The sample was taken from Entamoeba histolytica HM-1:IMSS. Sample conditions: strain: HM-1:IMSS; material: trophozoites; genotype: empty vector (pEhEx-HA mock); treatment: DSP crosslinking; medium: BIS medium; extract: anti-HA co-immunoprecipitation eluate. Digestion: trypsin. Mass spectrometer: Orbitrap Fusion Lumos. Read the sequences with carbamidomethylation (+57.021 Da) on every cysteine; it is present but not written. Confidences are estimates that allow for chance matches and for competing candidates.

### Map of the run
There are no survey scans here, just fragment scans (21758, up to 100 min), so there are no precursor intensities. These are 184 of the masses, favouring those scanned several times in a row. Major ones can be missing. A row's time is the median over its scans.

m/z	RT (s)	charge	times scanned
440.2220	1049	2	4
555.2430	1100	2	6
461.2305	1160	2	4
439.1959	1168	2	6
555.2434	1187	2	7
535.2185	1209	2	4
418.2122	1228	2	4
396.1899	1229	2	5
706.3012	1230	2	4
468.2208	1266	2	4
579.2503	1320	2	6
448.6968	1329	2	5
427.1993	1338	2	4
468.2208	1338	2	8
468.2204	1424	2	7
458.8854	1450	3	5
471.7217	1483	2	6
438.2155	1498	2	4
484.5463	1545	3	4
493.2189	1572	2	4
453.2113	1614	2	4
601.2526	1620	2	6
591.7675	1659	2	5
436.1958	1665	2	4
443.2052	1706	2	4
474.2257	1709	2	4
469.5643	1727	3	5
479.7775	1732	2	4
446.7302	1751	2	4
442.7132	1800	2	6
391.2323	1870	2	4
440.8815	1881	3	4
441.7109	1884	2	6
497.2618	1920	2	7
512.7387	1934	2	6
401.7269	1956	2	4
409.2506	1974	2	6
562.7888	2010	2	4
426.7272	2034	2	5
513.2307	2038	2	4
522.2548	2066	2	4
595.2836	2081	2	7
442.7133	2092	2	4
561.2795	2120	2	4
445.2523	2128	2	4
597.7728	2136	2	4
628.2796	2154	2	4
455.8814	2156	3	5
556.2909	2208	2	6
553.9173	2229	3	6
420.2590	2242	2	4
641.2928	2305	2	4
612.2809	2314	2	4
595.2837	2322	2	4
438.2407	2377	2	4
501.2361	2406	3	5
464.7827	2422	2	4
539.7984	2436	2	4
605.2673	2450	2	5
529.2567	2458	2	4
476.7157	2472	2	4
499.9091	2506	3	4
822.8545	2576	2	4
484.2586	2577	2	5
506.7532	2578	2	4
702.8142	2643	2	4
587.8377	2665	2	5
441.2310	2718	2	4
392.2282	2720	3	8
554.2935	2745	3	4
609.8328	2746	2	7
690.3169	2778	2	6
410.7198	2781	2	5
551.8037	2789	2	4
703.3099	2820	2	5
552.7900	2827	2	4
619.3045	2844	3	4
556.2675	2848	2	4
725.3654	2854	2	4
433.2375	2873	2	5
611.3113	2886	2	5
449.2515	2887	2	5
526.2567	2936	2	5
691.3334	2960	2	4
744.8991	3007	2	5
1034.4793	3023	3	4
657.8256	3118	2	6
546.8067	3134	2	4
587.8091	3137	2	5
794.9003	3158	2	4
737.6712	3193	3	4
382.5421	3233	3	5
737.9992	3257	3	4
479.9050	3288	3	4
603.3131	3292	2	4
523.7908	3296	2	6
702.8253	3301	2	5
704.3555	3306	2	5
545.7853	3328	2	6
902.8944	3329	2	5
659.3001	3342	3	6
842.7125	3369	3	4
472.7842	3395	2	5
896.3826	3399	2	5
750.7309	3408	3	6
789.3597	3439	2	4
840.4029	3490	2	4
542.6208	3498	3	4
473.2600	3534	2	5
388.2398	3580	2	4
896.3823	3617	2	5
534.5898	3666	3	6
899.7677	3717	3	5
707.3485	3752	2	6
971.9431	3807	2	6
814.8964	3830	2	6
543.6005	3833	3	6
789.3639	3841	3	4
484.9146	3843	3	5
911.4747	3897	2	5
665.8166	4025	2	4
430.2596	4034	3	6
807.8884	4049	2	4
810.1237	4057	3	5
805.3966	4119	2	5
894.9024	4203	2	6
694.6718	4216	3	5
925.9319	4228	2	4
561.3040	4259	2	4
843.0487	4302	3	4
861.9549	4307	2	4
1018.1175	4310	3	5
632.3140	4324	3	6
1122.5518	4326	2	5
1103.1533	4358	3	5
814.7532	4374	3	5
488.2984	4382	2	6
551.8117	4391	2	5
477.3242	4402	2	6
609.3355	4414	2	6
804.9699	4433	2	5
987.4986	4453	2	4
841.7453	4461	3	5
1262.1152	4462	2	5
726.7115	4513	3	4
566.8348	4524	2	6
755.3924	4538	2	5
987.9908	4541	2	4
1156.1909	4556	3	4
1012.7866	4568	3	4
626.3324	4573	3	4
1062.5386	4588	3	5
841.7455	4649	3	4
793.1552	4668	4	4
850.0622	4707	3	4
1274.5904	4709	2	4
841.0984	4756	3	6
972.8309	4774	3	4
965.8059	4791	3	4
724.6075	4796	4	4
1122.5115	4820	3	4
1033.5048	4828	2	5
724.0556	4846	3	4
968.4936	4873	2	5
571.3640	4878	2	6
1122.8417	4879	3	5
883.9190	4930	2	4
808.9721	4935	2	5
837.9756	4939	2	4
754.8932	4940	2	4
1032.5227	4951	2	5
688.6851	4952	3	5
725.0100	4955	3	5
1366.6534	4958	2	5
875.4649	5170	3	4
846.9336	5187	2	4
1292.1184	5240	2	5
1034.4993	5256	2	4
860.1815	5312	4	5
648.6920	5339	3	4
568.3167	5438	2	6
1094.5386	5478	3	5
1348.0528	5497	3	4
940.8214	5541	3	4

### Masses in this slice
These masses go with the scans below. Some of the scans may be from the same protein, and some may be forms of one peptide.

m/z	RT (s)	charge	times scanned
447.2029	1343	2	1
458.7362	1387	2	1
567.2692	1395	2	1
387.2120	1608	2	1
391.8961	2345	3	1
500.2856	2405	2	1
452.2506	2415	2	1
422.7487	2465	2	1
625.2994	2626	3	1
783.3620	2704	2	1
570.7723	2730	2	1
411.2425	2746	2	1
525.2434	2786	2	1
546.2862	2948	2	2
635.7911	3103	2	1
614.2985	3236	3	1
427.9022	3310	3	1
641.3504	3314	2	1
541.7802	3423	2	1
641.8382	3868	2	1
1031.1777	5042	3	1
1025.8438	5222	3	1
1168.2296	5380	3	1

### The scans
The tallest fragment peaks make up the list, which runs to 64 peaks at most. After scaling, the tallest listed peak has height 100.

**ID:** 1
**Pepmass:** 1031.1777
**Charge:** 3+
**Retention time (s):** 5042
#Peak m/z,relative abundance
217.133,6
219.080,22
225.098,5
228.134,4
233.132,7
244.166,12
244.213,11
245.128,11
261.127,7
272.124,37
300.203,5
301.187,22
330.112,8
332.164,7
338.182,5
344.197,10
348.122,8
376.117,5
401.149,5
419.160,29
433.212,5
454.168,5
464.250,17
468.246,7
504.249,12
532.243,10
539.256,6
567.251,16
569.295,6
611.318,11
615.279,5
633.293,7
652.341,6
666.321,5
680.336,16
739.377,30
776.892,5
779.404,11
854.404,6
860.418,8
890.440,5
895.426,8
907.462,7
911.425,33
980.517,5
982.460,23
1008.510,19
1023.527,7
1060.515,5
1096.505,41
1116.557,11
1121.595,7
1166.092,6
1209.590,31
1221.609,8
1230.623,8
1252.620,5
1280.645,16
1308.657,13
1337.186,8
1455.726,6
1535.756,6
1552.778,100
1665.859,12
Fragment matches: 244.166 y2 +PK, 301.187 y3 +G, 464.250 y4 +Y, 611.318 y5 +F, 739.377 y7 +GA, 854.404 y8 +D, 911.425 y9 +G, 982.460 y10 +A, 1096.505 y11 +N, 1209.590 y12 +I, 1308.657 y13 +V, 1455.726 y14 +F, 1552.778 y15 +P, 776.892 y15^2, 1665.859 y16 +L, 1116.557 y21^2, 1166.092 y22^2 +V, 1280.645 y24^2 +TQ, 1337.186 y25^2 +L, 272.124 b3 +AEA, 419.160 b4 +M(+15.99), 532.243 b5 +L, 633.293 b6 +T, 860.418 b8 +QV, 1535.756 y15-NH3, 1221.609 y23-NH3^2, 401.149 b4-H2O, 468.246 b5-CH4SO, 569.295 b6-CH4SO, 615.279 b6-H2O, 504.249 a5, 217.133 int(PF-CO), 219.080 int(AM(+15.99)), 225.098 int(SH), 228.134 int(QV), 233.132 int(M(+15.99)L-CO), 245.128 int(PF), 261.127 int(M(+15.99)L), 330.112 int(EAM(+15.99)-H2O), 332.164 int(AM(+15.99)L), 338.182 int(SHL), 344.197 int(PFV), 348.122 int(EAM(+15.99)), 433.212 int(AM(+15.99)LT), 454.168 int(NDSH)
ID: AEAM(+15.99)LTQVLNDSHLPFVINAGDGAFYGPK
Reliability: high, 99%

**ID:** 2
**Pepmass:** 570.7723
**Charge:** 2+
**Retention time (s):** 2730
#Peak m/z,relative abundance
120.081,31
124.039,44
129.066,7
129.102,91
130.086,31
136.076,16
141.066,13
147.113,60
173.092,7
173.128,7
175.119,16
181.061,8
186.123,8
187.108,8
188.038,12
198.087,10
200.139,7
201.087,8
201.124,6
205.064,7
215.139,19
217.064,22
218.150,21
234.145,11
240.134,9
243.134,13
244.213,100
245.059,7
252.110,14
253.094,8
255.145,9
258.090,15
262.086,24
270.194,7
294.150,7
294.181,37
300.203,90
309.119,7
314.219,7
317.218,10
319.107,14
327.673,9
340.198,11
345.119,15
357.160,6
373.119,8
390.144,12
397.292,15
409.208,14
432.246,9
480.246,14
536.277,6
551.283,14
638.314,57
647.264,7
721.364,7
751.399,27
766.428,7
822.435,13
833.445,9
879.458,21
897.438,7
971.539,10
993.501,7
Fragment matches: 147.113 y1 +K, 294.181 y2 +F, 409.208 y3 +D, 480.246 y4 +A, 551.283 y5 +A, 638.314 y6 +S, 751.399 y7 +I, 822.435 y8 +A, 879.458 y9 +G, 993.501 y10 +N, 262.086 b2 +M(+15.99)N, 319.107 b3 +G, 390.144 b4 +A, 129.102 y1-H2O, 130.086 y1-NH3, 198.087 b2-CH4SO, 245.059 b2-NH3, 373.119 b4-NH3, 120.081 Imm-F
ID: M(+15.99)NGAISAADFK
Reliability: high, 99%

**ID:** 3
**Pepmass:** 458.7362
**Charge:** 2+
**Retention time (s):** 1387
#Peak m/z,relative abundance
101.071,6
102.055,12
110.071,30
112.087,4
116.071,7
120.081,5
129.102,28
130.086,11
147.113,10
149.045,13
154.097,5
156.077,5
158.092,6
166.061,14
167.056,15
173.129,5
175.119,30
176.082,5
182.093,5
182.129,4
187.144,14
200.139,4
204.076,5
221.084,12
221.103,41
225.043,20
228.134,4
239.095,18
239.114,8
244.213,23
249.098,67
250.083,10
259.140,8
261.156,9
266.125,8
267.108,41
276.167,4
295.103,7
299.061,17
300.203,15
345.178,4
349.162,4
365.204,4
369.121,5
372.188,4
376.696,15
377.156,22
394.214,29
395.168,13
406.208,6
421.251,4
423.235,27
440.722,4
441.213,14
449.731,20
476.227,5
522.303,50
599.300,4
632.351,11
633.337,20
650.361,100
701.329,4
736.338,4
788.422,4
Fragment matches: 175.119 y1 +R, 276.167 y2 +T, 423.235 y3 +F, 522.303 y4 +V, 650.361 y5 +Q, 394.214 y6^2 +H, 267.108 b2 +EH, 395.168 b3 +Q, 158.092 y1-NH3, 259.140 y2-NH3, 406.208 y3-NH3, 632.351 y5-H2O, 633.337 y5-NH3, 249.098 b2-H2O, 377.156 b3-H2O, 476.227 b4-H2O, 102.055 a1, 239.114 a2, 449.731 parent-H2O^2, 200.139 int(QV-CO), 228.134 int(QV), 266.125 int(HQ), 101.071 Imm-Q, 110.071 Imm-H, 112.087 Imm-R-NH3, 120.081 Imm-F
ID: EHQVFTR
Reliability: high, 99%

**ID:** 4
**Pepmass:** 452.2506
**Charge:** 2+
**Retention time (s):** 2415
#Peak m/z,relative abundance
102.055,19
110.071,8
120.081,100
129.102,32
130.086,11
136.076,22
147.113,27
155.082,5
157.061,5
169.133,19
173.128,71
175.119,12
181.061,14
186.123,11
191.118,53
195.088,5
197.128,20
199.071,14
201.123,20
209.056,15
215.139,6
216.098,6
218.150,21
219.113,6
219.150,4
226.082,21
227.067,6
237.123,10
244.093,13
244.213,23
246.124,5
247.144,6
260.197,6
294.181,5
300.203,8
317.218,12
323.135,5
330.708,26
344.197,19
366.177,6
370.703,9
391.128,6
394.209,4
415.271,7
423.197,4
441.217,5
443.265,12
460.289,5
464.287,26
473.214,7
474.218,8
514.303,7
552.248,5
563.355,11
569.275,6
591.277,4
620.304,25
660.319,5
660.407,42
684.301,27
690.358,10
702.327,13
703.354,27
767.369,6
Fragment matches: 147.113 y1 +K, 218.150 y2 +A, 317.218 y3 +V, 464.287 y4 +F, 563.355 y5 +V, 660.407 y6 +P, 330.708 y6^2, 244.093 b2 +EN, 129.102 y1-H2O, 130.086 y1-NH3, 201.123 y2-NH3, 226.082 b2-H2O, 227.067 b2-NH3, 323.135 b3-H2O, 569.275 b5-H2O, 102.055 a1, 216.098 a2, 344.197 int(PVF), 443.265 int(PVFV), 514.303 int(PVFVA), 120.081 Imm-F
ID: ENPVFVAK
Reliability: high, 99%

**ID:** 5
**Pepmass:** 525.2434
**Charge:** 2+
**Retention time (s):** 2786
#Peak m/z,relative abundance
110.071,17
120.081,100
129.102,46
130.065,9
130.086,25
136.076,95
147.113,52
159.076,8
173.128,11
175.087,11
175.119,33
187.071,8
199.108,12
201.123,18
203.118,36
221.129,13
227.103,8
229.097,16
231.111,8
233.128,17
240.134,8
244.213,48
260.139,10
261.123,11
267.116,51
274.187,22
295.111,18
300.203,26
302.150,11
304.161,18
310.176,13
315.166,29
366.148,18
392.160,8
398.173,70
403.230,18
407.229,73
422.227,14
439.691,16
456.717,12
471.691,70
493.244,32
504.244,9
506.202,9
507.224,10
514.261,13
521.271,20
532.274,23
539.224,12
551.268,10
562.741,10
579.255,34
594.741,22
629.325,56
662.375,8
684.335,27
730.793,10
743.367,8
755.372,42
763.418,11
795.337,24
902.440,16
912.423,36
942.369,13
Fragment matches: 147.113 y1 +K, 310.176 y2 +Y, 407.229 y3 +P, 521.271 y4 +N, 684.335 y5 +Y, 755.372 y6 +A, 902.440 y7 +F, 295.111 b2 +M(+15.99)F, 366.148 b3 +A, 129.102 y1-H2O, 130.086 y1-NH3, 504.244 y4-NH3, 231.111 b2-CH4SO, 302.150 b3-CH4SO, 579.255 b5-CH4SO, 267.116 a2, 493.244 parent-CH4SO^2, 120.081 Imm-F, 136.076 Imm-Y
ID: M(+15.99)FAYNPYK
Reliability: high, 99%
Probably co-isolated: RQHEEDM(+15.99)YTFNPEEVR (4+, m/z 524.73): 175.119 y1, 274.187 y2, 403.230 y3, 422.227 b3, 532.274 y4, 551.268 b4, 629.325 y5, 743.367 y6, 795.337 b6, 942.369 b7

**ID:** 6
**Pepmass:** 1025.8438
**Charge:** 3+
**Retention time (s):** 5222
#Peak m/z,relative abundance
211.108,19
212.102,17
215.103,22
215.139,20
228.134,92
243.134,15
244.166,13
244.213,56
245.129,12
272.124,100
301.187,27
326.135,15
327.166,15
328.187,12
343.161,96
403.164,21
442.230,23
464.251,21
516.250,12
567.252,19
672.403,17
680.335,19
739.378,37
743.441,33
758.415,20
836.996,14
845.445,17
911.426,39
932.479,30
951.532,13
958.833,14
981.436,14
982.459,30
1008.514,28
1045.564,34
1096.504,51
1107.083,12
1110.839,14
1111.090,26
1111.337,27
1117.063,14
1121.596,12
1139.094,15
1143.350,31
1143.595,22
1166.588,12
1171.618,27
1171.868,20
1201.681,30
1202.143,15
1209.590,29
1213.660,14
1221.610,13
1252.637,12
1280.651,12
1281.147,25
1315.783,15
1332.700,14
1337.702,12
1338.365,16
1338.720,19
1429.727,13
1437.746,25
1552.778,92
Against scan 1, the neutral mass is about 16.00 Da lighter. The peaks in common include scan 1's y4, y7, y9, y10, y11, y12, y15 and y24^2. Shifted by that mass: scan 1's b4 to 403.164, b5 to 516.250.
Fragment matches: 244.166 y2 +PK, 301.187 y3 +G, 464.251 y4 +Y, 739.378 y7 +GAF, 911.426 y9 +GD, 982.459 y10 +A, 1096.504 y11 +N, 1209.590 y12 +I, 1552.778 y15 +PFV, 1280.651 y24^2, 272.124 b3 +AEA, 403.164 b4 +M, 516.250 b5 +L, 1221.610 y23-NH3^2, 343.161 int(LND), 442.230 int(VLND), 1281.147 y24^2 13C
ID: AEAMLTQVLNDSHLPFVINAGDGAFYGPK
Reliability: fairly high, 90%

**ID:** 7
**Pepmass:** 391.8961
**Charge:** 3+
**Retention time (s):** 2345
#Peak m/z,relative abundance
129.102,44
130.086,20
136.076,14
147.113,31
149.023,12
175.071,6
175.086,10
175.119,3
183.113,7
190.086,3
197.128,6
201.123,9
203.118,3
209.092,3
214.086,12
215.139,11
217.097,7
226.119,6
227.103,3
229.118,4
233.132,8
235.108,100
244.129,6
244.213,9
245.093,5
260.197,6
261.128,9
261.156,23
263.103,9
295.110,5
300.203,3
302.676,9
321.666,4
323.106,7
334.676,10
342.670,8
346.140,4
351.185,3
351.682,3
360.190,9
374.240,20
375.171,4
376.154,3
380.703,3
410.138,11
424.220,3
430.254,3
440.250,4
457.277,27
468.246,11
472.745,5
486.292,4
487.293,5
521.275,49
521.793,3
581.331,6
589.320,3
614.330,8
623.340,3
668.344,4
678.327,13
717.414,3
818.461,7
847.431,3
Fragment matches: 147.113 y1 +K, 260.197 y2 +L, 589.320 y5 +EEA, 717.414 y6 +K, 818.461 y7 +T, 129.102 y1-H2O, 130.086 y1-NH3, 521.793 y9-H2O^2, 215.139 a2
ID: IEITKEEALK
Reliability: high, 99%

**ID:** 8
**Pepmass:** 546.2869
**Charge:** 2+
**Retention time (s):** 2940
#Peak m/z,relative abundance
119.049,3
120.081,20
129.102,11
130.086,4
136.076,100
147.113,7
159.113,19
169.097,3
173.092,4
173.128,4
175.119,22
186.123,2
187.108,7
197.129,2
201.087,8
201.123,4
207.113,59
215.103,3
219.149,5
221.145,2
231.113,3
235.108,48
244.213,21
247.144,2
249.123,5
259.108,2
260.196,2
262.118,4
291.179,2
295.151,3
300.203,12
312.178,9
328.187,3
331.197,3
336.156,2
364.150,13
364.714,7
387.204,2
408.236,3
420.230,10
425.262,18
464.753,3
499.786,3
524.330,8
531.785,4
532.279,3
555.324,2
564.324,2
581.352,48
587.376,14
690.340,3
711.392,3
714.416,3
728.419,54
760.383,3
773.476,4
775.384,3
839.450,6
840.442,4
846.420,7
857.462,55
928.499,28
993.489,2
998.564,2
Fragment matches: 175.119 y1 +R, 312.178 y2 +H, 425.262 y3 +L, 524.330 y4 +V, 581.352 y5 +G, 291.179 y5^2, 728.419 y6 +F, 364.714 y6^2, 857.462 y7 +E, 928.499 y8 +A, 464.753 y8^2, 235.108 b2 +YA, 364.150 b3 +E, 295.151 y2-NH3, 408.236 y3-NH3, 564.324 y5-NH3, 711.392 y6-NH3, 839.450 y7-H2O, 840.442 y7-NH3, 420.230 y7-H2O^2, 207.113 a2, 336.156 a3, 173.092 int(AE-CO), 201.087 int(AE), 120.081 Imm-F, 136.076 Imm-Y
ID: YAEFGVLHR
Reliability: high, 99%

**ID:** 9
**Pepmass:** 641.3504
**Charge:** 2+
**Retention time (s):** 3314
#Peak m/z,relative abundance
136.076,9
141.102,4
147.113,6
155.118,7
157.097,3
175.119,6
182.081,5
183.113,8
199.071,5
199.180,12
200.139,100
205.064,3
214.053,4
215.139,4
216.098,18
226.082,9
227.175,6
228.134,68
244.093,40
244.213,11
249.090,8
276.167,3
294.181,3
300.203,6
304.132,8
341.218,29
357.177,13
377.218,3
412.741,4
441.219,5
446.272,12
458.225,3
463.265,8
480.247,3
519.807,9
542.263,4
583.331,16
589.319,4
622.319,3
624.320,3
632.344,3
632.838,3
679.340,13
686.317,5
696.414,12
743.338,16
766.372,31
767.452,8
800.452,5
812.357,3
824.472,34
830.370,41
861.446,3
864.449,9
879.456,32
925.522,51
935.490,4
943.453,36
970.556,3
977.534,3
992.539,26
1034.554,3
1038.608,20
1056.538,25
Fragment matches: 175.119 y1 +R, 276.167 y2 +T, 446.272 y4 +GL, 583.331 y5 +H, 696.414 y6 +L, 767.452 y7 +A, 824.472 y8 +G, 412.741 y8^2, 925.522 y9 +T, 463.265 y9^2, 1038.608 y10 +L, 519.807 y10^2, 244.093 b2 +NE, 357.177 b3 +L, 458.225 b4 +T, 226.082 b2-H2O, 216.098 a2, 632.344 parent-H2O^2, 632.838 parent-NH3^2
ID: NELTGALHGLTR
Reliability: high, 99%
Probably co-isolated: NIILSGGSTM(+15.99)FK (2+, m/z 642.34): 147.113 y1, 228.134 b2, 294.181 y2, 341.218 b3, 441.219 y3, 542.263 y4, 686.317 y6, 743.338 y7, 830.370 y8, 943.453 y9, 1056.538 y10

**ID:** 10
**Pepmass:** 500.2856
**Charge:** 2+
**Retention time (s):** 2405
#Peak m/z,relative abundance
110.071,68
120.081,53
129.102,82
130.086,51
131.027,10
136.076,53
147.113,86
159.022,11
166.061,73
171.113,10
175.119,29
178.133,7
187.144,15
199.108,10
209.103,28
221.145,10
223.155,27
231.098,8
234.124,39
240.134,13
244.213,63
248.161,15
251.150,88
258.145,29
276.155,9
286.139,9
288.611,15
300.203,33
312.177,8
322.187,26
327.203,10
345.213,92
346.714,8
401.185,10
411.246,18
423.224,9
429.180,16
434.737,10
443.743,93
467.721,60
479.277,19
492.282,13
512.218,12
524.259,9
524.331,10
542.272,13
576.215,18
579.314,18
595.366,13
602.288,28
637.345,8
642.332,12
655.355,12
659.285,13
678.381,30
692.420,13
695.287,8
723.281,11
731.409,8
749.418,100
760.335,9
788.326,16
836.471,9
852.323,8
Fragment matches: 147.113 y1 +K, 248.161 y2 +T, 345.213 y3 +P, 492.282 y4 +F, 579.314 y5 +S, 678.381 y6 +V, 749.418 y7 +A, 443.743 y8^2 +H, 251.150 b2 +IH, 322.187 b3 +A, 655.355 b6 +VSF, 129.102 y1-H2O, 130.086 y1-NH3, 327.203 y3-H2O, 731.409 y7-H2O, 434.737 y8-H2O^2, 637.345 b6-H2O, 223.155 a2, 171.113 int(AV), 199.108 int(PT), 209.103 int(HA), 240.134 int(AVS-H2O), 258.145 int(AVS), 110.071 Imm-H, 120.081 Imm-F
ID: IHAVSFPTK
Reliability: high, 99%
Probably co-isolated: EEYDESGPAIVHR (3+, m/z 501.24): 175.119 y1, 312.177 y2, 411.246 y3, 524.331 y4, 595.366 y5, 692.420 y6, 836.471 y8

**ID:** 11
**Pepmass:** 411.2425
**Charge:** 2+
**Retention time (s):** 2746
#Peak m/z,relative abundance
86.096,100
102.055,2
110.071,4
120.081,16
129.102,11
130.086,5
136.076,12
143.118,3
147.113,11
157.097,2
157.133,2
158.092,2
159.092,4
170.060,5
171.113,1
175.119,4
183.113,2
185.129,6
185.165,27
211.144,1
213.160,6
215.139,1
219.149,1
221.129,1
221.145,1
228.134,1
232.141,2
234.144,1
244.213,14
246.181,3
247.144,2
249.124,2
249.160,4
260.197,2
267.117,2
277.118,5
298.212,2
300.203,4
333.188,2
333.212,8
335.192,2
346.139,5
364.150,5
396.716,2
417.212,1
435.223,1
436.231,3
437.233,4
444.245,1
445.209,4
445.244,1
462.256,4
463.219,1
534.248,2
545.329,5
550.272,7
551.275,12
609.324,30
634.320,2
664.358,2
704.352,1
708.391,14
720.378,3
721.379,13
Fragment matches: 147.113 y1 +K, 246.181 y2 +V, 333.212 y3 +S, 462.256 y4 +E, 609.324 y5 +F, 708.391 y6 +V, 213.160 b2 +IV, 129.102 y1-H2O, 130.086 y1-NH3, 444.245 y4-H2O, 185.165 a2, 219.149 int(VF-CO), 247.144 int(VF), 249.124 int(FE-CO), 277.118 int(FE), 346.139 int(FES-H2O), 364.150 int(FES), 463.219 int(VFES), 86.096 Imm-L/I, 102.055 Imm-E, 120.081 Imm-F
ID: IVFESVK
Reliability: fairly high, 95%

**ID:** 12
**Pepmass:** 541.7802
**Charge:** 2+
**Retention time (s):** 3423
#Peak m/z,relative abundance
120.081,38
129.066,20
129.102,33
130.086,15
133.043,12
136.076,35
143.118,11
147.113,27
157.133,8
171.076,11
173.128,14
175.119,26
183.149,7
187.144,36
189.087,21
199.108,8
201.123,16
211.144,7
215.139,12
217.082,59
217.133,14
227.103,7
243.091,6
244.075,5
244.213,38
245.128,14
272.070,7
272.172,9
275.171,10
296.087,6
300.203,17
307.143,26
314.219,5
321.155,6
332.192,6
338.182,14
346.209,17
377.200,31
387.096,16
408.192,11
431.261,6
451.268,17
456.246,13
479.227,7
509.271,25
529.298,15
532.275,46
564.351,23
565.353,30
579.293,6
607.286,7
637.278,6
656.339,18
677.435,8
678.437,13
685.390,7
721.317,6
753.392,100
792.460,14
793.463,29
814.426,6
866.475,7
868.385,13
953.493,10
Fragment matches: 147.113 y1 +K, 275.171 y3 +GA, 346.209 y4 +A, 509.271 y5 +Y, 656.339 y6 +F, 753.392 y7 +P, 377.200 y7^2, 866.475 y8 +I, 217.082 b2 +TD, 129.102 y1-H2O, 130.086 y1-NH3, 201.123 y2-NH3, 189.087 a2, 408.192 int(PFY), 479.227 int(PFYA), 607.286 int(PFYAGA), 120.081 Imm-F, 136.076 Imm-Y
ID: TDIPFYAGAK
Reliability: high, 99%

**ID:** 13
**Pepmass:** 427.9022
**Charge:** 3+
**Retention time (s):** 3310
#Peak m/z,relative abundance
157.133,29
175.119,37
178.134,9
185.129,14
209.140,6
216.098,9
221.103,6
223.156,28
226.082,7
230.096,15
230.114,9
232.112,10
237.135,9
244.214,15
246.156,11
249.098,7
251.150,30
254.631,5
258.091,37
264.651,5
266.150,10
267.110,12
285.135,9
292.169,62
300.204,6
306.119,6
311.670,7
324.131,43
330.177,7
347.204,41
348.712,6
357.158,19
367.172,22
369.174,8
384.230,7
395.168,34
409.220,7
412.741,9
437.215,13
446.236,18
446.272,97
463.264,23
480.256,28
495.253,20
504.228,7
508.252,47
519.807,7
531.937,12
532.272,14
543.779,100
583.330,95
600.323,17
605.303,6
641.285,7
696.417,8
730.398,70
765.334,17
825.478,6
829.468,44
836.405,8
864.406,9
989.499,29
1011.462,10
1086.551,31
Same neutral mass as scan 9, at another charge and at about the same time. Recurring here: that scan's y1, y4, y5, y6, y8^2, y9^2 and y10^2.
Fragment matches: 175.119 y1 +R, 446.272 y4 +GLT, 583.330 y5 +H, 292.169 y5^2, 696.417 y6 +L, 348.712 y6^2, 384.230 y7^2 +A, 412.741 y8^2 +G, 463.264 y9^2 +T, 519.807 y10^2 +L, 226.082 b2-H2O, 989.499 b10-NH3, 495.253 b10-NH3^2, 216.098 a2, 230.114 int(TGA), 409.220 int(HGLT)
ID: NELTGALHGLTR
Reliability: high, 99%
Probably co-isolated: IAGEHLPCVFHVTAR (4+, m/z 427.48): 185.129 b2, 246.156 y2, 347.204 y3, 508.252 b5, 730.398 y6, 829.468 y7, 1086.551 y9

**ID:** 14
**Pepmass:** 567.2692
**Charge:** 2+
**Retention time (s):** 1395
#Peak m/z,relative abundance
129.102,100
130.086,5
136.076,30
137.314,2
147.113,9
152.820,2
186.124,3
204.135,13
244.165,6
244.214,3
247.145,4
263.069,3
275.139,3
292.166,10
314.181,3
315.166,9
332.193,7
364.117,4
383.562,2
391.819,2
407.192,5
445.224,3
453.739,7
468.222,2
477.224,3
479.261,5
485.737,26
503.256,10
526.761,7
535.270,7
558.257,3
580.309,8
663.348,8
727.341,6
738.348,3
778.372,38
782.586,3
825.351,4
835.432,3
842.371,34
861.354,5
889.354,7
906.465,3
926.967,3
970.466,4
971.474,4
Fragment matches: 147.113 y1 +K, 204.135 y2 +G, 332.193 y3 +Q, 479.261 y4 +F, 580.309 y5 +T, 727.341 y6 +M(+15.99), 842.371 y7 +D, 970.466 y8 +K, 485.737 y8^2, 292.166 b2 +YK, 407.192 b3 +D, 129.102 y1-H2O, 130.086 y1-NH3, 186.124 y2-H2O, 314.181 y3-H2O, 315.166 y3-NH3, 663.348 y6-CH4SO, 778.372 y7-CH4SO, 825.351 y7-NH3, 906.465 y8-CH4SO, 453.739 y8-CH4SO^2, 477.224 y8-NH3^2, 275.139 b2-NH3, 738.348 b6-CH4SO, 535.270 parent-CH4SO^2, 263.069 int(DM(+15.99)), 364.117 int(DM(+15.99)T), 136.076 Imm-Y, 971.474 y8 13C
ID: YKDM(+15.99)TFQGK
Reliability: high, 99%

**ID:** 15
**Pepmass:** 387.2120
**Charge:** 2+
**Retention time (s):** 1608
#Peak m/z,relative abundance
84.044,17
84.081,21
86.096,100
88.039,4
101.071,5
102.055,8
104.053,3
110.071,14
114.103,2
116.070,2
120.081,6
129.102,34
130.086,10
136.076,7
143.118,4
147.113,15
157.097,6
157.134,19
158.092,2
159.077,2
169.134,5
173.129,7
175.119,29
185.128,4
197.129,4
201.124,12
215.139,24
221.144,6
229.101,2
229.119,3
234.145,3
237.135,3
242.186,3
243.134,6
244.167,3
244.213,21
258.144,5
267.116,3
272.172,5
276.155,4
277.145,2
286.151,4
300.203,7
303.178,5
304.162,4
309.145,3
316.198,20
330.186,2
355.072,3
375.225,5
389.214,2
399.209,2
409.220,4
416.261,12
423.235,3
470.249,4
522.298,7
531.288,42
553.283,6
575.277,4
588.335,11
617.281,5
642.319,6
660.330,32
Fragment matches: 175.119 y1 +R, 416.261 y4 +ALG, 531.288 y5 +D, 660.330 y6 +E, 243.134 b2 +IE, 158.092 y1-NH3, 642.319 y6-H2O, 215.139 a2, 157.134 int(AL-CO), 185.128 int(AL), 84.044 Imm-E-H2O, 86.096 Imm-L/I, 88.039 Imm-D, 102.055 Imm-E
ID: IEDALGR
Reliability: fairly high, 90%

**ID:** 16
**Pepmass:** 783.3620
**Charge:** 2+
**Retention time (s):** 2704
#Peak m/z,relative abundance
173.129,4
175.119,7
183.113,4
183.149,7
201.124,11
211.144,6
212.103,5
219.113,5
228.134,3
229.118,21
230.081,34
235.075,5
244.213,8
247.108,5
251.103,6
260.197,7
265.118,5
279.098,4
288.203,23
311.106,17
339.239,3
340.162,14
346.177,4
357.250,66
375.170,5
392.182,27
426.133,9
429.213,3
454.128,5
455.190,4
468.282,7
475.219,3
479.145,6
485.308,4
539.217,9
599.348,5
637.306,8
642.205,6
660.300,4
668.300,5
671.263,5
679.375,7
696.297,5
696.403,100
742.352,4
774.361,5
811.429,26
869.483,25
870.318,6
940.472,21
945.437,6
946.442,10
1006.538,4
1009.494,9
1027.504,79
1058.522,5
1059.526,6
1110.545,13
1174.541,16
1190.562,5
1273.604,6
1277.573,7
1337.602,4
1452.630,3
Fragment matches: 260.197 y2 +LK, 357.250 y3 +P, 485.308 y4 +Q, 599.348 y5 +N, 696.403 y6 +P, 811.429 y7 +D, 940.472 y8 +E, 1027.504 y9 +S, 1174.541 y10 +M(+15.99), 1337.602 y11 +Y, 1452.630 y12 +D, 229.118 b2 +LD, 392.182 b3 +Y, 539.217 b4 +M(+15.99), 870.318 b7 +SED, 339.239 y3-H2O, 468.282 y4-NH3, 679.375 y6-NH3, 1009.494 y9-H2O, 1110.545 y10-CH4SO, 1273.604 y11-CH4SO, 660.300 y11-H2O^2, 475.219 b4-CH4SO, 201.124 a2, 774.361 parent-H2O^2, 183.149 int(PL-CO), 211.144 int(PL), 212.103 int(PN), 235.075 int(M(+15.99)S), 251.103 int(DY-CO), 279.098 int(DY), 311.106 int(YM(+15.99)), 340.162 int(PNQ), 426.133 int(DYM(+15.99)), 455.190 int(DPNQ), 479.145 int(M(+15.99)SED)
ID: LDYM(+15.99)SEDPNQPLK
Reliability: high, 99%

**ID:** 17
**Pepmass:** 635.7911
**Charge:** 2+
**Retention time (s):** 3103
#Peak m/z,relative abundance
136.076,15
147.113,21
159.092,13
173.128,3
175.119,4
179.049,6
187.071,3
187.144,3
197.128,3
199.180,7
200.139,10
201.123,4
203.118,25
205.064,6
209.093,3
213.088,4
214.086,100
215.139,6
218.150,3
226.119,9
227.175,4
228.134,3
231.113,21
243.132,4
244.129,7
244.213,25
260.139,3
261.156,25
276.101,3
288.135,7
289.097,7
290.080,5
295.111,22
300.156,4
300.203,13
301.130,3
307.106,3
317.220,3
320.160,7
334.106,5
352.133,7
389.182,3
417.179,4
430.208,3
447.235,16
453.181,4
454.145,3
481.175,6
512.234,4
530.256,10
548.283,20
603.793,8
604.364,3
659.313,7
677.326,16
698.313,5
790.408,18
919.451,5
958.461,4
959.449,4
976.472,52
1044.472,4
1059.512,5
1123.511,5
Fragment matches: 147.113 y1 +K, 261.156 y2 +N, 447.235 y3 +W, 548.283 y4 +T, 677.326 y5 +E, 790.408 y6 +I, 919.451 y7 +E, 976.472 y8 +G, 1123.511 y9 +M(+15.99), 295.111 b2 +FM(+15.99), 352.133 b3 +G, 481.175 b4 +E, 244.129 y2-NH3, 430.208 y3-NH3, 659.313 y5-H2O, 958.461 y8-H2O, 959.449 y8-NH3, 1059.512 y9-CH4SO, 231.113 b2-CH4SO, 288.135 b3-CH4SO, 417.179 b4-CH4SO, 453.181 a4, 603.793 parent-CH4SO^2, 300.156 int(GEI), 334.106 int(M(+15.99)GE), 159.092 Imm-W
ID: FM(+15.99)GEIETWNK
Reliability: high, 99%

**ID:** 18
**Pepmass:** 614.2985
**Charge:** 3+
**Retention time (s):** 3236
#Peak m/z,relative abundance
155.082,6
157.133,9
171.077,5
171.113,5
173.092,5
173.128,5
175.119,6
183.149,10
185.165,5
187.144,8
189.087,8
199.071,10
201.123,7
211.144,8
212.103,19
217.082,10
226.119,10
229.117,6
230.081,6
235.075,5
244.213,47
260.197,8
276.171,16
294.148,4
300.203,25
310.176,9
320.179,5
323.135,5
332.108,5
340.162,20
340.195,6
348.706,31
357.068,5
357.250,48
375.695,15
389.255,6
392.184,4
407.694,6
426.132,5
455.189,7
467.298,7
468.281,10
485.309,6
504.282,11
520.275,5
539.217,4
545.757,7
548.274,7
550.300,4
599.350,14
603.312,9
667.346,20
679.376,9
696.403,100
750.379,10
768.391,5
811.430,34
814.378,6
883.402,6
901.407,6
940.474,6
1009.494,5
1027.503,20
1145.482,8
Relative to scan 16, this peptide measures about 275.16 Da heavier. Shared peaks include that scan's y2, y3, y4, y5, y6, y7, y8 and y9. Moved by the same mass: that scan's b2 to 504.282 (b4 here), b3 to 667.346 (b5 here), b4 to 814.378 (b6 here), b7 to 1145.482 (b9 here).
Fragment matches: 260.197 y2 +LK, 357.250 y3 +P, 485.309 y4 +Q, 599.350 y5 +N, 696.403 y6 +P, 348.706 y6^2, 811.430 y7 +D, 940.474 y8 +E, 1027.503 y9 +S, 276.171 b2 +FK, 389.255 b3 +L, 504.282 b4 +D, 667.346 b5 +Y, 814.378 b6 +M(+15.99), 407.694 b6^2, 901.407 b7 +S, 1145.482 b9 +ED, 467.298 y4-H2O, 468.281 y4-NH3, 679.376 y6-NH3, 340.195 y6-NH3^2, 1009.494 y9-H2O, 750.379 b6-CH4SO, 883.402 b7-H2O, 183.149 int(PL-CO), 189.087 int(SE-CO), 199.071 int(SE-H2O), 201.123 int(LD-CO), 211.144 int(PL), 212.103 int(PN), 217.082 int(SE), 226.119 int(QP), 229.117 int(LD), 235.075 int(M(+15.99)S), 332.108 int(SED), 340.162 int(PNQ), 392.184 int(LDY), 426.132 int(DYM(+15.99)), 455.189 int(DPNQ), 520.275 int(KLDY), 539.217 int(LDYM(+15.99)), 550.300 int(PNQPL)
ID: FKLDYM(+15.99)SEDPNQPLK
Reliability: high, 99%

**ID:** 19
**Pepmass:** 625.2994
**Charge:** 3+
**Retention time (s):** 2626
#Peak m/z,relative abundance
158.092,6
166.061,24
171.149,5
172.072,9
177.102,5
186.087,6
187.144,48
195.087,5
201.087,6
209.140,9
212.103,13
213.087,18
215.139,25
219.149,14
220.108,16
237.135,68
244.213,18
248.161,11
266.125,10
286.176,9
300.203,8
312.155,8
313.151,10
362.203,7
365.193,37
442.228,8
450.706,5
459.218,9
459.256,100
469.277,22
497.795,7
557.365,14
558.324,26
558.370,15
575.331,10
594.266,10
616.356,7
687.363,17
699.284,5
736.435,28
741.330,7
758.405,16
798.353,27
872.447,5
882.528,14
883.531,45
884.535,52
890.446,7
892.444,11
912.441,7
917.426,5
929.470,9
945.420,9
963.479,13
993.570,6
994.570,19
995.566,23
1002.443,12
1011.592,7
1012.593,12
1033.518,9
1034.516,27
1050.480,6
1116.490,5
Fragment matches: 248.161 y2 +TK, 362.203 y3 +N, 459.256 y4 +P, 558.324 y5 +V, 687.363 y6 +E, 758.405 y7 +A, 872.447 y8 +N, 929.470 y9 +G, 741.330 b7, 798.353 b8 +G, 945.420 b9 +F, 1002.443 b10 +G, 1116.490 b11 +N, 594.266 b12^2 +A, 442.228 y4-NH3, 912.441 y9-NH3, 219.149 a2, 917.426 a9, 313.151 int(PNT)
ID: FVGHGQDGFGNAEVPNTK
Reliability: high, 99%

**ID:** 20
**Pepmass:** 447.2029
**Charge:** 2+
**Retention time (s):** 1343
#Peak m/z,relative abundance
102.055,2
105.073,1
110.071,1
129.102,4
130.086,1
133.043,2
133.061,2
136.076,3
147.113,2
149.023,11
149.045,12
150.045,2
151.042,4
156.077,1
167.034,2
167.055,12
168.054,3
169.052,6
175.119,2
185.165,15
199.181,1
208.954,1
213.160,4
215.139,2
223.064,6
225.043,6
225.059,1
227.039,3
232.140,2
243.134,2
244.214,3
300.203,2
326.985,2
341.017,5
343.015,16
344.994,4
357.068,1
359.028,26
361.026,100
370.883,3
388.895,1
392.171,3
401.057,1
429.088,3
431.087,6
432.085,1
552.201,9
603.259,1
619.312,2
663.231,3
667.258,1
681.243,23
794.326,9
Fragment matches: 175.119 y1 +R, 232.140 y2 +G, 392.171 y3 +C, 552.201 y4 +C, 681.243 y5 +E, 794.326 y6 +L, 213.160 b2 +VL, 663.231 y5-H2O, 185.165 a2, 102.055 Imm-E, 133.043 Imm-C(cam)
ID: VLECCGR
Reliability: high, 99%

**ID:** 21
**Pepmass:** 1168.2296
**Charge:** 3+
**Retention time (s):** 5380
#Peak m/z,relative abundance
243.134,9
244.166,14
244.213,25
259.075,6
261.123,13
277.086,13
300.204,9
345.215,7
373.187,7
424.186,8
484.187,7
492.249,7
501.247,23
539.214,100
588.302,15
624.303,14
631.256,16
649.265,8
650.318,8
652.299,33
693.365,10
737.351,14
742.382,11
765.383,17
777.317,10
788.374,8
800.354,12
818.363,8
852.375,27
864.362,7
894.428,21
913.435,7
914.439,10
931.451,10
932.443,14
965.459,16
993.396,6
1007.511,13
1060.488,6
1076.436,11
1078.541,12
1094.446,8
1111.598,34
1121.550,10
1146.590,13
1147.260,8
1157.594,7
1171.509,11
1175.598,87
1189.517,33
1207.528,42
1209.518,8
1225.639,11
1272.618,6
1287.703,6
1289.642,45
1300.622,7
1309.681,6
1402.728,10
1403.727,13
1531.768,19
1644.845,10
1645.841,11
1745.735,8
Fragment matches: 244.166 y2 +PK, 345.215 y3 +T, 492.249 y4 +M(+15.99), 650.318 y6 +SA, 737.351 y7 +S, 852.375 y8 +D, 965.459 y9 +L, 1078.541 y10 +L, 1175.598 y11 +P, 588.302 y11^2, 1289.642 y12 +N, 1402.728 y13 +L, 1531.768 y14 +E, 1644.845 y15 +I, 277.086 b2 +EM(+15.99), 649.265 b5 +PQF, 777.317 b6 +Q, 864.362 b7 +S, 993.396 b8 +E, 1094.446 b9 +T, 1207.528 b10 +L, 1745.735 b14, 788.374 y8-CH4SO, 1111.598 y11-CH4SO, 1157.594 y11-H2O, 1225.639 y12-CH4SO, 1272.618 y12-NH3, 259.075 b2-H2O, 484.187 b4-H2O, 631.256 b5-H2O, 800.354 b7-CH4SO, 1076.436 b9-H2O, 1189.517 b10-H2O, 243.134 int(IE), 261.123 int(PY), 373.187 int(PQF), 424.186 int(PYY), 501.247 int(PQFQ), 539.214 int(PYYD), 652.299 int(PYYDI), 765.383 int(PYYDII), 1403.727 y13 13C, 1645.841 y15 13C
ID: EM(+15.99)PQFQSETLPYYDIIELNPLLDSSAM(+15.99)TPK
Reliability: high, 99%

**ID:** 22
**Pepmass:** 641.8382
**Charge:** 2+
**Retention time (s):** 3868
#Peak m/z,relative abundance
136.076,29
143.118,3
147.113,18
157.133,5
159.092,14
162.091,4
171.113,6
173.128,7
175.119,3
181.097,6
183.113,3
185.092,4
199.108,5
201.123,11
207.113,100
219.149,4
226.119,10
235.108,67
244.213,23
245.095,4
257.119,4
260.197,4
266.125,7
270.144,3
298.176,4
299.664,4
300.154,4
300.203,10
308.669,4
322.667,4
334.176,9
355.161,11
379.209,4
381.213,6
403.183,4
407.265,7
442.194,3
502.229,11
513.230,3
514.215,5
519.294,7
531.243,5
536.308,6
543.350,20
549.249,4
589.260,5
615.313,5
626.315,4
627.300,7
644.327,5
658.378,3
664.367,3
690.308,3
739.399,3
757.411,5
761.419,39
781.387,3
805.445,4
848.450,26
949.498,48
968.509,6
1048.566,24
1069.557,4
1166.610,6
Fragment matches: 147.113 y1 +K, 260.197 y2 +I, 407.265 y3 +F, 536.308 y4 +E, 664.367 y5 +Q, 761.419 y6 +P, 381.213 y6^2, 848.450 y7 +S, 949.498 y8 +T, 1048.566 y9 +V, 235.108 b2 +SF, 334.176 b3 +V, 207.113 a2, 173.128 int(VT-CO), 183.113 int(VT-H2O), 185.092 int(SP), 201.123 int(VT), 226.119 int(PQ), 355.161 int(PQE), 442.194 int(SPQE), 502.229 int(PQEF), 615.313 int(PQEFI)
ID: SFVTSPQEFIK
Reliability: high, 99%
Probably co-isolated: QHHQLLPTYFDPSIVK (3+, m/z 641.68): 266.125 b2, 403.183 b3, 531.243 b4, 543.350 y5, 644.327 b5, 658.378 y6, 757.411 b6, 805.445 y7, 968.509 y8, 1069.557 y9, 1166.610 y10

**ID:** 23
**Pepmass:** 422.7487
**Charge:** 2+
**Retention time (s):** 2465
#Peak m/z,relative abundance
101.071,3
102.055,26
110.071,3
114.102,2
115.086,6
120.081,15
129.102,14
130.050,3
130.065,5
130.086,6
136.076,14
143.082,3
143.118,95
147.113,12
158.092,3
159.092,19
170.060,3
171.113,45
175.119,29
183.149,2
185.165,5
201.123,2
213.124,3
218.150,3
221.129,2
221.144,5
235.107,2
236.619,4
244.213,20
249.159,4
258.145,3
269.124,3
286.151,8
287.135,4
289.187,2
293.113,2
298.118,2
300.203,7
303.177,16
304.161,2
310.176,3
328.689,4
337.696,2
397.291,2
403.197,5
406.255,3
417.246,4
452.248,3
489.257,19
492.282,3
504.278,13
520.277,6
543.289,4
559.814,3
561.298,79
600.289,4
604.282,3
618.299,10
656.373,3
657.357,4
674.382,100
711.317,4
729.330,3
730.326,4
Fragment matches: 175.119 y1 +R, 304.161 y2 +E, 417.246 y3 +I, 504.278 y4 +S, 561.298 y5 +G, 674.382 y6 +L, 337.696 y6^2, 171.113 b2 +AV, 158.092 y1-NH3, 286.151 y2-H2O, 287.135 y2-NH3, 543.289 y5-H2O, 656.373 y6-H2O, 657.357 y6-NH3, 328.689 y6-H2O^2, 143.118 a2, 201.123 int(SI), 258.145 int(LGS), 102.055 Imm-E
ID: AVLGSIER
Reliability: high, 99%

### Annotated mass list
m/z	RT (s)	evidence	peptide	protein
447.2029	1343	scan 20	VLECCGR	Inosine-uridine preferring nucleoside hydrolase, putative (C4M7L1)
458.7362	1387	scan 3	EHQVFTR	Probable threonine--tRNA ligase, cytoplasmic (C4LVL5)
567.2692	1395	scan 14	YKDM(+15.99)TFQGK	Probable threonine--tRNA ligase, cytoplasmic (C4LVL5)
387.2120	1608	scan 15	IEDALGR	Probable threonine--tRNA ligase, cytoplasmic (C4LVL5)
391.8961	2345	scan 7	IEITKEEALK	Probable threonine--tRNA ligase, cytoplasmic (C4LVL5)
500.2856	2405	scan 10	IHAVSFPTK	Probable threonine--tRNA ligase, cytoplasmic (C4LVL5)
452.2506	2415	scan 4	ENPVFVAK	Probable threonine--tRNA ligase, cytoplasmic (C4LVL5)
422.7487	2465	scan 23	AVLGSIER	Probable threonine--tRNA ligase, cytoplasmic (C4LVL5)
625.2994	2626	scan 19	FVGHGQDGFGNAEVPNTK	Inosine-uridine preferring nucleoside hydrolase, putative (C4M7L1)
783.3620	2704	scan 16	LDYM(+15.99)SEDPNQPLK	Probable threonine--tRNA ligase, cytoplasmic (C4LVL5)
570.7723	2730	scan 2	M(+15.99)NGAISAADFK	Probable threonine--tRNA ligase, cytoplasmic (C4LVL5)
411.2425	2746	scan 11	IVFESVK	Inosine-uridine preferring nucleoside hydrolase, putative (C4M7L1)
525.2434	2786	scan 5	M(+15.99)FAYNPYK	Probable threonine--tRNA ligase, cytoplasmic (C4LVL5)
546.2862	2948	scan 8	YAEFGVLHR	Probable threonine--tRNA ligase, cytoplasmic (C4LVL5)
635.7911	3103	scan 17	FM(+15.99)GEIETWNK	Probable threonine--tRNA ligase, cytoplasmic (C4LVL5)
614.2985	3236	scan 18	FKLDYM(+15.99)SEDPNQPLK	Probable threonine--tRNA ligase, cytoplasmic (C4LVL5)
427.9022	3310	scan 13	NELTGALHGLTR	Probable threonine--tRNA ligase, cytoplasmic (C4LVL5)
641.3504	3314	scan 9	NELTGALHGLTR	Probable threonine--tRNA ligase, cytoplasmic (C4LVL5)
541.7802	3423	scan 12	TDIPFYAGAK	Inosine-uridine preferring nucleoside hydrolase, putative (C4M7L1)
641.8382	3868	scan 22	SFVTSPQEFIK	Probable threonine--tRNA ligase, cytoplasmic (C4LVL5)
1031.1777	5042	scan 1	AEAM(+15.99)LTQVLNDSHLPFVINAGDGAFYGPK	Probable threonine--tRNA ligase, cytoplasmic (C4LVL5)
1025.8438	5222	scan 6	AEAMLTQVLNDSHLPFVINAGDGAFYGPK	Probable threonine--tRNA ligase, cytoplasmic (C4LVL5)
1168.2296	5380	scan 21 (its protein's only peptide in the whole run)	EM(+15.99)PQFQSETLPYYDIIELNPLLDSSAM(+15.99)TPK	asparaginase (C4LUV6) (rests on one peptide)

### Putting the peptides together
- Scans 1, 2, 3, 4, 5, 6, 7, 8, 9, 10, 13, 14, 15, 16, 17, 18, 22 and 23: 16 peptides of Probable threonine--tRNA ligase, cytoplasmic (EHI_103730, C4LVL5). These scans cover residues 44-63, 74-81, 149-159, 171-195, 256-264, 393-413, 465-503, 508-514, 531-545 and 553-560 of its 676 residues.
- Scans 11, 12, 19 and 20: 4 peptides of Inosine-uridine preferring nucleoside hydrolase, putative (EHI_199960, C4M7L1). These scans cover residues 51-67, 78-95 and 177-183 of its 318 residues.